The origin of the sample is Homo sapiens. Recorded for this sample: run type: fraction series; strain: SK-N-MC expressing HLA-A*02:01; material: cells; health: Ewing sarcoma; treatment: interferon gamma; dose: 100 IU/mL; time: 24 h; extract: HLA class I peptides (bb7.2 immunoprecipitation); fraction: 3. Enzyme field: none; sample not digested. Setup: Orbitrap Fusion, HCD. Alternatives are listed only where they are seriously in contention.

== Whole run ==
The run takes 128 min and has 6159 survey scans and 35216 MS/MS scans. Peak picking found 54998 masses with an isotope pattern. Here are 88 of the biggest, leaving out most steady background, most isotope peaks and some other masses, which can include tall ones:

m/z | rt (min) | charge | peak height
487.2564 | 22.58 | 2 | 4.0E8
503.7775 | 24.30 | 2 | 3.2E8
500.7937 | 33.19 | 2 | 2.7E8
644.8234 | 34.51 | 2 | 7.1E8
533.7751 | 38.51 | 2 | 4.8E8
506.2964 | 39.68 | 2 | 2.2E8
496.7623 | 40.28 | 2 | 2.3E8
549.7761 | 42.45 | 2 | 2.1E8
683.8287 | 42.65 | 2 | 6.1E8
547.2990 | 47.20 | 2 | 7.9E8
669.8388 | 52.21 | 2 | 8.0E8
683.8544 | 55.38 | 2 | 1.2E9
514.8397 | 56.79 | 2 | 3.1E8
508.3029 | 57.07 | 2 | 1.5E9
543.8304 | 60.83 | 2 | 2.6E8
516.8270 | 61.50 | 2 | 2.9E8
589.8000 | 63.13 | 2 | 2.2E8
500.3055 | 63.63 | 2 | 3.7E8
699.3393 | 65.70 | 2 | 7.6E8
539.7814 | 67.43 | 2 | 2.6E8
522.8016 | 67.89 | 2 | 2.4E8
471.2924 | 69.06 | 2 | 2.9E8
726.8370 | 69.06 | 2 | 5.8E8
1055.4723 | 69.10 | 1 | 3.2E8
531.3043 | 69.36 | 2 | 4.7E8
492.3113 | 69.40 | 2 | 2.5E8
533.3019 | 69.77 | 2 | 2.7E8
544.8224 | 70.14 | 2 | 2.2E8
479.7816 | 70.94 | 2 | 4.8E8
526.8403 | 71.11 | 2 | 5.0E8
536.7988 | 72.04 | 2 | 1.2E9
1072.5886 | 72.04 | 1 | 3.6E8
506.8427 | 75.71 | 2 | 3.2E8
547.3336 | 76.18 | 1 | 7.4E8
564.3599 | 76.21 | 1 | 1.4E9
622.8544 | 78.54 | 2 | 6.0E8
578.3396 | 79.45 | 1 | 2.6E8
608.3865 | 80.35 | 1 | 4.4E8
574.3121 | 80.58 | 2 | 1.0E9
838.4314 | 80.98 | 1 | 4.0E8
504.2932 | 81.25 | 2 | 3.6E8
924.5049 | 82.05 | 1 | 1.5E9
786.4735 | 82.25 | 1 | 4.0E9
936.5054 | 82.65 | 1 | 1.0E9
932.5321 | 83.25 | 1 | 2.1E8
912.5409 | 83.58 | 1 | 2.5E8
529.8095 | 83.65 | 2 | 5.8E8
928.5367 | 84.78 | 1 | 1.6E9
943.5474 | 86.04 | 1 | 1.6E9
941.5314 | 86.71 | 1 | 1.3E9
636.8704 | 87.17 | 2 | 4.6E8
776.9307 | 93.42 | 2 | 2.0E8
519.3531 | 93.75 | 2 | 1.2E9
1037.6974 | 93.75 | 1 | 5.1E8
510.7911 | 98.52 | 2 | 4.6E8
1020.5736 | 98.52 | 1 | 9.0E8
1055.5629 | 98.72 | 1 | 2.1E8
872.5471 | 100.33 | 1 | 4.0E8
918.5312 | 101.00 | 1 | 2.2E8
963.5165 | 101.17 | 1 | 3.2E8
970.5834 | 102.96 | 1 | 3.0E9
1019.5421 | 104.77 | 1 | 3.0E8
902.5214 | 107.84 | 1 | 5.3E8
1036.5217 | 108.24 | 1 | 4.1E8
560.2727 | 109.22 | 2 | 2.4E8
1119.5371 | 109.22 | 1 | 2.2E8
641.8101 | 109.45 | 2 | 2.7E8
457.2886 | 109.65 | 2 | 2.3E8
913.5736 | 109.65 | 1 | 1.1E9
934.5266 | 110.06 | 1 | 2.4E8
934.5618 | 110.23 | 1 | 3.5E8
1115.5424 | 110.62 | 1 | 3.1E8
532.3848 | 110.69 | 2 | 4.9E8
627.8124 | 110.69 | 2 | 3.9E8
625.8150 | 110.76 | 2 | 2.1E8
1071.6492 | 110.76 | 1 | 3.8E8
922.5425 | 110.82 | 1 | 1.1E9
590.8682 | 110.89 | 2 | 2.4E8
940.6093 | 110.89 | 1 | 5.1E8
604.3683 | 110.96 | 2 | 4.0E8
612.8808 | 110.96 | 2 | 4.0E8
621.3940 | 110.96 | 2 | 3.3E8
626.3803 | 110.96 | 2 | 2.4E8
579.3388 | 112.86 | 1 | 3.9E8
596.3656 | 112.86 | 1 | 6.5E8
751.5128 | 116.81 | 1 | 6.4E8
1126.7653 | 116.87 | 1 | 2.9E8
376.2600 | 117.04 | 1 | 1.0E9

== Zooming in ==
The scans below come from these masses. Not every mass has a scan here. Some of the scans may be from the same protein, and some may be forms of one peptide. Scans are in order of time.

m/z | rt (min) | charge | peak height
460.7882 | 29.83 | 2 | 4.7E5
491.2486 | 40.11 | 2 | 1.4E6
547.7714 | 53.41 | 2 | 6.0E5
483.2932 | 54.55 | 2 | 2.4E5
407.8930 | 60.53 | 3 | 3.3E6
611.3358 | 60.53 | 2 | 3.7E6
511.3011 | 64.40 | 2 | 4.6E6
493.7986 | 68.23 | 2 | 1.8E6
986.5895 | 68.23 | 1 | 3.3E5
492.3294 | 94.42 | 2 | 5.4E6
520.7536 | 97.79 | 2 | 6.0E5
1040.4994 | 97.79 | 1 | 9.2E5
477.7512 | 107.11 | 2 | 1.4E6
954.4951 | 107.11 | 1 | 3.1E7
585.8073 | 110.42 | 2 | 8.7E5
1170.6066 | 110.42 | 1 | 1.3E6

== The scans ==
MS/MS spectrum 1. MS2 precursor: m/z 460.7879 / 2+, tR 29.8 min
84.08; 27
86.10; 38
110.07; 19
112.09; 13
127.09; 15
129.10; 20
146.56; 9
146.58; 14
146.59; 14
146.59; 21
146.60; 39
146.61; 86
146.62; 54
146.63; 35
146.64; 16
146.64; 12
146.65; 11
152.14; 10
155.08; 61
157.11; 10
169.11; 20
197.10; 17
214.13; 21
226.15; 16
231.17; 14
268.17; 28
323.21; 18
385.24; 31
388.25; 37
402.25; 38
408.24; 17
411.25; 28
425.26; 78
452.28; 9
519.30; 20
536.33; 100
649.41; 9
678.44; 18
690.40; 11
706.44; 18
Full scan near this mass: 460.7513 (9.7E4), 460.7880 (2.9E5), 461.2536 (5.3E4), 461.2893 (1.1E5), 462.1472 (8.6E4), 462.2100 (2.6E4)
Proposed peptide: RGPPKPGLV
Confidence in the match: confident, 99%
Source protein: Transcriptional repressor p66-beta (GATAD2B, Q8WXI9)
What each peak is: imm. K-NH3 at 84.08 | imm. L/I at 86.10 | imm. R-NH3 at 112.09 | b2-NH3 at 197.10 | b2 at 214.13 | y2 at 231.17 | int(PGL) at 268.17 | int(PPK) at 323.21 | y4 at 385.24 | b8++ at 402.25 | b4 at 408.24 | parent-NH3++ at 452.28 | b5-NH3 at 519.30 | b5 at 536.33 | b7 at 690.40

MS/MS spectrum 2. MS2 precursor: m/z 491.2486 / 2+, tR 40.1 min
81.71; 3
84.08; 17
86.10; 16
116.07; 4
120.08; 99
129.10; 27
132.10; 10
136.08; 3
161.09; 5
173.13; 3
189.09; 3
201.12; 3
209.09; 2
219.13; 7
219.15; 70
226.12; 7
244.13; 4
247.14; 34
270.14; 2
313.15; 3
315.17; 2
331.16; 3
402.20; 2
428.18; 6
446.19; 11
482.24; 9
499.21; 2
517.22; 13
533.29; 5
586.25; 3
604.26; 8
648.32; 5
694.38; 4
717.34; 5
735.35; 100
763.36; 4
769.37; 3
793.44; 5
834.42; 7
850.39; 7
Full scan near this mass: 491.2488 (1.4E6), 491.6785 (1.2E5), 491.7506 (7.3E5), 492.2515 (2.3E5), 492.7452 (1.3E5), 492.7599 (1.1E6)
Proposed peptide: FVSDKDASL
Confidence in the match: confident, 99%
Source protein: C-myc promoter-binding protein (DENND4A, Q7Z401)
What each peak is: imm. K-NH3 at 84.08 | imm. L/I at 86.10 | imm. F at 120.08 | y1 at 132.10 | y2-H2O at 201.12 | y2 at 219.13 | a2 at 219.15 | int(DK) at 244.13 | b2 at 247.14 | int(SDK-H2O) at 313.15 | int(KDA) at 315.17 | int(SDK) at 331.16 | int(KDAS) at 402.20 | int(SDKD) at 446.19 | parent-H2O++ at 482.24 | y5 at 533.29 | y6 at 648.32 | y7-H2O at 717.34 | y7 at 735.35 | b7 at 763.36 | y8 at 834.42 | b8 at 850.39

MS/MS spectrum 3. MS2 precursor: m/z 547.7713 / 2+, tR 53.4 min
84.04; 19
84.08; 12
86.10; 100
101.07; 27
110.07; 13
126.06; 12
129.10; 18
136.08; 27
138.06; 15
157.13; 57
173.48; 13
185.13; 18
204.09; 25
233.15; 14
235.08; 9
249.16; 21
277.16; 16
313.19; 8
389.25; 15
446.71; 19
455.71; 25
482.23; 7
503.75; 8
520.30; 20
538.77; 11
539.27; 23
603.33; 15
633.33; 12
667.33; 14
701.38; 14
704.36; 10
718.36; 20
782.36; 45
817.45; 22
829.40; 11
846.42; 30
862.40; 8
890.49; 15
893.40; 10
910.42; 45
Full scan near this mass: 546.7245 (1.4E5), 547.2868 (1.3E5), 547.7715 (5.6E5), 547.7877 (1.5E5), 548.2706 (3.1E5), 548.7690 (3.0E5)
Proposed peptide: ALQDM(+15.99)MRTL
Confidence in the match: probable, 95%
Source protein: Exportin-T (XPOT, O43592)
What each peak is: imm. Q-NH3 at 84.04 | imm. L/I at 86.10 | imm. Q at 101.07 | a2 at 157.13 | b2 at 185.13 | y2 at 233.15 | b3 at 313.19 | y3 at 389.25 | y7-H2O++ at 446.71 | y7++ at 455.71 | b8++ at 482.23 | y8-NH3++ at 503.75 | y4 at 520.30 | parent-H2O++ at 538.77 | parent-NH3++ at 539.27 | y5-CH4SO at 603.33 | y5 at 667.33 | y6-CH4SO at 718.36 | y6 at 782.36 | y7-CH4SO at 846.42 | b7 at 862.40 | y7-NH3 at 893.40 | y7 at 910.42

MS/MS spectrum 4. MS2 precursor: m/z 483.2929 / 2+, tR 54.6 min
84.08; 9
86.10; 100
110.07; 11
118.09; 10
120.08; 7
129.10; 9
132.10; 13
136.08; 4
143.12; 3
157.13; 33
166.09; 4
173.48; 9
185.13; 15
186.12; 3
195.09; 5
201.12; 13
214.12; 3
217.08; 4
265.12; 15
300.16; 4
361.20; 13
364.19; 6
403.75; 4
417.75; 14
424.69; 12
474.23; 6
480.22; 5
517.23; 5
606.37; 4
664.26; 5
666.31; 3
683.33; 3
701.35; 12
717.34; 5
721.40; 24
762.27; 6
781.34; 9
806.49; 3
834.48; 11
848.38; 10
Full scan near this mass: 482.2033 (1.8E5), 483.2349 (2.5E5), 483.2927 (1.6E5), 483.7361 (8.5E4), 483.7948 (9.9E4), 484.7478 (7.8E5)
Proposed peptide: KLHGGIDIL
Confidence in the match: likely, 70%
Could also be: HKINLDLI, unlikely, 15%
The evidence is split between these peptides.
Source protein: Dehydrogenase/reductase SDR family member 4 (DHRS4, Q9BTZ2) (or a close relative), if the peptide is right
What each peak is under the best match: imm. K-NH3 at 84.08 | imm. L/I at 86.10 | imm. H at 110.07 | y1 at 132.10 | int(HG) at 195.09 | b7++ at 361.20 | b8++ at 417.75 | b6 at 606.37 | b7 at 721.40 | a8 at 806.49 | b8 at 834.48
Likely co-fragmented peptide: ALDTSNVM(+15.99)V (2+, m/z 483.23): y1 at 118.09 | b2 at 185.13 | y2 at 265.12 | b3 at 300.16 | y3 at 364.19 | y6 at 666.31 | b7 at 701.35 | y7 at 781.34 | b8 at 848.38

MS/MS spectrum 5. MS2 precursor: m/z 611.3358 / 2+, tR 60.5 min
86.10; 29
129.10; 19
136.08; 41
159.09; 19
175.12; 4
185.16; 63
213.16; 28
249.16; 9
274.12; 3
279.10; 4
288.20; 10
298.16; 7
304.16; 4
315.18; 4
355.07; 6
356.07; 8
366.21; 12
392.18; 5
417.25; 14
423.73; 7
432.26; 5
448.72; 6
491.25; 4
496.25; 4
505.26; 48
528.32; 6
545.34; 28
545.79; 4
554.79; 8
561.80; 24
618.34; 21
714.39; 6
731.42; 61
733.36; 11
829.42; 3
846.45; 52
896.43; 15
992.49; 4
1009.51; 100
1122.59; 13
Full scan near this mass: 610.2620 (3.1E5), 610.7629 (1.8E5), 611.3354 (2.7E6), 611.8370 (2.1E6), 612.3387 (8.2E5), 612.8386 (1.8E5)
Proposed peptide: VLYDWKERL
Confidence in the match: confident, 99%
Source protein: C-myc promoter-binding protein (DENND4A, Q7Z401)
What each peak is: imm. L/I at 86.10 | imm. Y at 136.08 | imm. W at 159.09 | a2 at 185.16 | b2 at 213.16 | int(YD) at 279.10 | y2 at 288.20 | int(WK) at 315.18 | y5++ at 366.21 | int(LYD) at 392.18 | y3 at 417.25 | y6++ at 423.73 | b4 at 491.25 | y7-H2O++ at 496.25 | y7++ at 505.26 | y4-NH3 at 528.32 | y4 at 545.34 | b8++ at 545.79 | y8++ at 561.80 | y5-NH3 at 714.39 | y5 at 731.42 | y6-NH3 at 829.42 | y6 at 846.45 | y7-NH3 at 992.49 | y7 at 1009.51 | y8 at 1122.59

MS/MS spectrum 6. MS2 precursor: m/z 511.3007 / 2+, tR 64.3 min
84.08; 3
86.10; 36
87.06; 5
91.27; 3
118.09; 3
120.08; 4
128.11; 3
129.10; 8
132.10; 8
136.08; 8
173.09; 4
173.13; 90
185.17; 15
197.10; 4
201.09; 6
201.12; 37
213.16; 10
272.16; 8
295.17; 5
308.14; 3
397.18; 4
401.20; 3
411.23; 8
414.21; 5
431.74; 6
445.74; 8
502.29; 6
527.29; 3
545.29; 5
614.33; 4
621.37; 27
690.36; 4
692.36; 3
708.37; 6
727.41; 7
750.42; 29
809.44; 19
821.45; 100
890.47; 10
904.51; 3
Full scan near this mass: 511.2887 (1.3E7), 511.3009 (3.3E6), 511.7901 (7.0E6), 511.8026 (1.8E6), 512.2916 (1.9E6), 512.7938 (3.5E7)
Proposed peptide: unidentified
Some peaks fit a peptide that may have been co-isolated: SLAEGRLYL (2+, m/z 511.29): y1 at 132.10 | b2 at 201.12 | b3 at 272.16 | y2 at 295.17 | b4 at 401.20 | b6 at 614.33 | y5 at 621.37 | b7 at 727.41 | y6 at 750.42 | y7 at 821.45 | b8 at 890.47

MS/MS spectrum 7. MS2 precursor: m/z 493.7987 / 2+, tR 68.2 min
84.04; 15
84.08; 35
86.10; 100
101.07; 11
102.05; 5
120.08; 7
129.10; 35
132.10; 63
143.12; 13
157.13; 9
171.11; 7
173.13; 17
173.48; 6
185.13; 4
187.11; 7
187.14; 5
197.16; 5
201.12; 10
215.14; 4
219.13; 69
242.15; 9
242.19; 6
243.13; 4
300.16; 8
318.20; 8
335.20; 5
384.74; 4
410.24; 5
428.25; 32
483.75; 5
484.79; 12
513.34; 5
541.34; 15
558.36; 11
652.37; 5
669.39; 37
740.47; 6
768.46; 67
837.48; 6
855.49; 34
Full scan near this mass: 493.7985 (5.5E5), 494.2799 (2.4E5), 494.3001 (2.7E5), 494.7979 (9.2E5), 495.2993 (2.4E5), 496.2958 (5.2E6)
Proposed peptide: KLGELQVSL
Confidence in the match: confident, 99%
Source protein: C2 domain-containing protein 3 (C2CD3, Q4AC94)
What each peak is: imm. E-H2O at 84.04 | imm. K-NH3 at 84.08 | imm. L/I at 86.10 | imm. Q at 101.07 | imm. E at 102.05 | y1 at 132.10 | int(LG-CO) at 143.12 | int(LG) at 171.11 | int(VS) at 187.11 | y2-H2O at 201.12 | int(EL-CO) at 215.14 | y2 at 219.13 | int(LQ) at 242.15 | b2 at 242.19 | int(EL) at 243.13 | int(LGE) at 300.16 | y3 at 318.20 | b6++ at 335.20 | b7++ at 384.74 | b4-H2O at 410.24 | b4 at 428.25 | parent-H2O++ at 484.79 | a5 at 513.34 | b5 at 541.34 | b6-NH3 at 652.37 | b6 at 669.39 | a7 at 740.47 | b7 at 768.46 | b8-H2O at 837.48 | b8 at 855.49

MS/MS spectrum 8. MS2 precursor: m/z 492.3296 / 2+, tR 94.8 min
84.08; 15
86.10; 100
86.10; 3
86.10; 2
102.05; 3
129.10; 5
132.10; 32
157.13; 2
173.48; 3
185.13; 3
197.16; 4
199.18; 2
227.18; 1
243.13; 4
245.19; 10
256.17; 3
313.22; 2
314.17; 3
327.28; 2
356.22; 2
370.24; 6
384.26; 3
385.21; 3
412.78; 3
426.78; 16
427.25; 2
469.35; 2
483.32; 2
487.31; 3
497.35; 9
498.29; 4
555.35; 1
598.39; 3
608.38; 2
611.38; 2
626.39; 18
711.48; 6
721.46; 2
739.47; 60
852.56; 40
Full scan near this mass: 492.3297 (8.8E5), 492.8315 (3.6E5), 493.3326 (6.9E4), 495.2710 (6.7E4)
Proposed peptide: KLAALELIL
Confidence in the match: confident, 99%
Source protein: Phosphoinositide 3-kinase regulatory subunit 4 (PIK3R4, Q99570)
What each peak is: imm. K-NH3 at 84.08 | imm. L/I at 86.10 | imm. E at 102.05 | y1 at 132.10 | int(LA-CO) at 157.13 | int(LA) at 185.13 | y2-H2O at 227.18 | int(LE) at 243.13 | y2 at 245.19 | int(LAA) at 256.17 | b3 at 313.22 | int(ALE) at 314.17 | int(LEL) at 356.22 | b7++ at 370.24 | b4 at 384.26 | int(AALE) at 385.21 | b8++ at 426.78 | int(ALEL) at 427.25 | a5 at 469.35 | parent-H2O++ at 483.32 | y4 at 487.31 | b5 at 497.35 | a6 at 598.39 | b6-H2O at 608.38 | b6 at 626.39 | a7 at 711.48 | b7-H2O at 721.46 | b7 at 739.47 | b8 at 852.56

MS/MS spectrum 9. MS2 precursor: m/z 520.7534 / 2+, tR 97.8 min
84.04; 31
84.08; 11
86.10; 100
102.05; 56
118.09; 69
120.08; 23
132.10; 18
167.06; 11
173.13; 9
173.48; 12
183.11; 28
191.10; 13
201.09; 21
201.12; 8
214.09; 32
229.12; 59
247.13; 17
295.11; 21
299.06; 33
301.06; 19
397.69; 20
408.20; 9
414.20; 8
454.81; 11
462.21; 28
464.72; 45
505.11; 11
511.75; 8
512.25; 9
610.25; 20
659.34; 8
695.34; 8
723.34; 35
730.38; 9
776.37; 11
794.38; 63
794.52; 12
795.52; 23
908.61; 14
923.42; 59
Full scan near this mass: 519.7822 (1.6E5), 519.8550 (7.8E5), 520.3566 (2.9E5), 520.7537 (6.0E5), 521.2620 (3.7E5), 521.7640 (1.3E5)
Proposed peptide: FM(+15.99)LSDLAEV
Confidence in the match: confident, 99%
Source protein: Cyclin-dependent kinase 20 (CDK20, Q8IZL9)
What each peak is: imm. E-H2O at 84.04 | imm. L/I at 86.10 | imm. E at 102.05 | y1 at 118.09 | imm. F at 120.08 | int(LS-CO) at 173.13 | int(LS-H2O) at 183.11 | int(AE) at 201.09 | int(LS) at 201.12 | y2-H2O at 229.12 | y2 at 247.13 | b2 at 295.11 | b3 at 408.20 | parent-H2O++ at 511.75 | b5 at 610.25 | b6-CH4SO at 659.34 | a6 at 695.34 | b6 at 723.34 | b7-CH4SO at 730.38 | b7-H2O at 776.37 | b7 at 794.38 | b8 at 923.42

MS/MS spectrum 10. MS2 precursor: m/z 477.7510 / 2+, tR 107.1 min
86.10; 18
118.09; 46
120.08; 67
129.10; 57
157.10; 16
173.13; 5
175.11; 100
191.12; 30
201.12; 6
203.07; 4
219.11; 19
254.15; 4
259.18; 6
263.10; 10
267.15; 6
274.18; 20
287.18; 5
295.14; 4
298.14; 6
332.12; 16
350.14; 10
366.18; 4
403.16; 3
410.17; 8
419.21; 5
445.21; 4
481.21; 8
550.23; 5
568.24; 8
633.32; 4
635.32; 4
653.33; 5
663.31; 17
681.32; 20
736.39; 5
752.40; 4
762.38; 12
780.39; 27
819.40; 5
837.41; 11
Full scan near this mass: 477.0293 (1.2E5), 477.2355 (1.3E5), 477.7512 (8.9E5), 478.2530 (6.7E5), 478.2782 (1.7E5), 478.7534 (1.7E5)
Proposed peptide: AFFDSIVGV
Confidence in the match: confident, 99%
Source protein: Phosphoinositide 3-kinase regulatory subunit 4 (PIK3R4, Q99570)
What each peak is: imm. L/I at 86.10 | y1 at 118.09 | imm. F at 120.08 | y2-H2O at 157.10 | int(SI-CO) at 173.13 | y2 at 175.11 | a2 at 191.12 | int(SI) at 201.12 | int(DS) at 203.07 | b2 at 219.11 | int(FD) at 263.10 | int(FF-CO) at 267.15 | y3 at 274.18 | int(FF) at 295.14 | int(FDS-H2O) at 332.12 | int(FDS) at 350.14 | b3 at 366.18 | int(FFD) at 410.17 | b4 at 481.21 | b5-H2O at 550.23 | b5 at 568.24 | a6 at 653.33 | b6-H2O at 663.31 | b6 at 681.32 | y7 at 736.39 | a7 at 752.40 | b7-H2O at 762.38 | b7 at 780.39 | b8-H2O at 819.40 | b8 at 837.41

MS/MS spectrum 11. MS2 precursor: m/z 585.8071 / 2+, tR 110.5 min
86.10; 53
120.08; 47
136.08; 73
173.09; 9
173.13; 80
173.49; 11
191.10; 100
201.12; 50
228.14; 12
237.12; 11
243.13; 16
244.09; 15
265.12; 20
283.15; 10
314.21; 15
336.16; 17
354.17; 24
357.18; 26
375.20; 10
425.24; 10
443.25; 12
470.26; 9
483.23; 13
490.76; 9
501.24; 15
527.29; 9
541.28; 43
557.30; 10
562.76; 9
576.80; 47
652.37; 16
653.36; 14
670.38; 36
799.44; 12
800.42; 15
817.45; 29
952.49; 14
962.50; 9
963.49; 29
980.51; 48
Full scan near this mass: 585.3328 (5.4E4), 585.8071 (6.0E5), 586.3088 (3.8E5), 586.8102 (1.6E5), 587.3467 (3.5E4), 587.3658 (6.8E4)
Proposed peptide: SLLENLFYTA
Confidence in the match: confident, 99%
Source protein: C2 domain-containing protein 3 (C2CD3, Q4AC94)
What each peak is: imm. L/I at 86.10 | imm. F at 120.08 | imm. Y at 136.08 | y2-H2O at 173.09 | a2 at 173.13 | y2 at 191.10 | b2 at 201.12 | int(NL) at 228.14 | int(YT-CO) at 237.12 | int(LE) at 243.13 | int(EN) at 244.09 | int(YT) at 265.12 | b3 at 314.21 | y3-H2O at 336.16 | y3 at 354.17 | int(LEN) at 357.18 | int(NLF) at 375.20 | b4-H2O at 425.24 | b4 at 443.25 | int(LLEN) at 470.26 | y4-H2O at 483.23 | y4 at 501.24 | b5 at 557.30 | parent-H2O++ at 576.80 | b6-H2O at 652.37 | b6-NH3 at 653.36 | b6 at 670.38 | b7-H2O at 799.44 | b7-NH3 at 800.42 | b7 at 817.45 | y8-H2O at 952.49 | b8-H2O at 962.50 | b8-NH3 at 963.49 | b8 at 980.51

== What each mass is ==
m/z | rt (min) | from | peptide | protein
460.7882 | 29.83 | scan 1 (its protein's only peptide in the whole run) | RGPPKPGLV | GATAD2B (rests on one peptide)
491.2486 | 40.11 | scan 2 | FVSDKDASL | DENND4A
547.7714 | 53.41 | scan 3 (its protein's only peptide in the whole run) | ALQDM(+15.99)MRTL | XPOT (rests on one peptide)
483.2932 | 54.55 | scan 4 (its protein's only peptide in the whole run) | KLHGGIDIL (uncertain) | DHRS4 (or a close relative), if the peptide is right (rests on one peptide)
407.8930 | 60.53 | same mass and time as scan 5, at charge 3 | VLYDWKERL | DENND4A
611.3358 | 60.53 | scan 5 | VLYDWKERL | DENND4A
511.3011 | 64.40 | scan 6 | unassigned | -
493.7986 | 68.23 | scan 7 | KLGELQVSL | C2CD3
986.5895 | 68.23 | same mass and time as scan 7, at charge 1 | KLGELQVSL | C2CD3
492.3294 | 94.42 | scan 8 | KLAALELIL | PIK3R4
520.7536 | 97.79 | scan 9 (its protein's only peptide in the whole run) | FM(+15.99)LSDLAEV | CDK20 (rests on one peptide)
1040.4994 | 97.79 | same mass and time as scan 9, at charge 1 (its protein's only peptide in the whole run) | FM(+15.99)LSDLAEV | CDK20 (rests on one peptide)
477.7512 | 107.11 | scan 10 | AFFDSIVGV | PIK3R4
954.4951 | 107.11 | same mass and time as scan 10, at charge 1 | AFFDSIVGV | PIK3R4
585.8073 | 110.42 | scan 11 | SLLENLFYTA | C2CD3
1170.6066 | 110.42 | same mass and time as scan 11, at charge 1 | SLLENLFYTA | C2CD3

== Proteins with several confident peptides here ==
- Scans 2 and 5: 2 peptides of C-myc promoter-binding protein (DENND4A, Q7Z401). These scans cover residues 105-113 and 634-642 of its 1863 residues.
- Scans 7 and 11: 2 peptides of C2 domain-containing protein 3 (C2CD3, Q4AC94). These scans cover residues 156-164 and 445-454 of its 2353 residues.
- Scans 8 and 10: 2 peptides of Phosphoinositide 3-kinase regulatory subunit 4 (PIK3R4, Q99570). These scans cover residues 395-403 and 596-604 of its 1358 residues.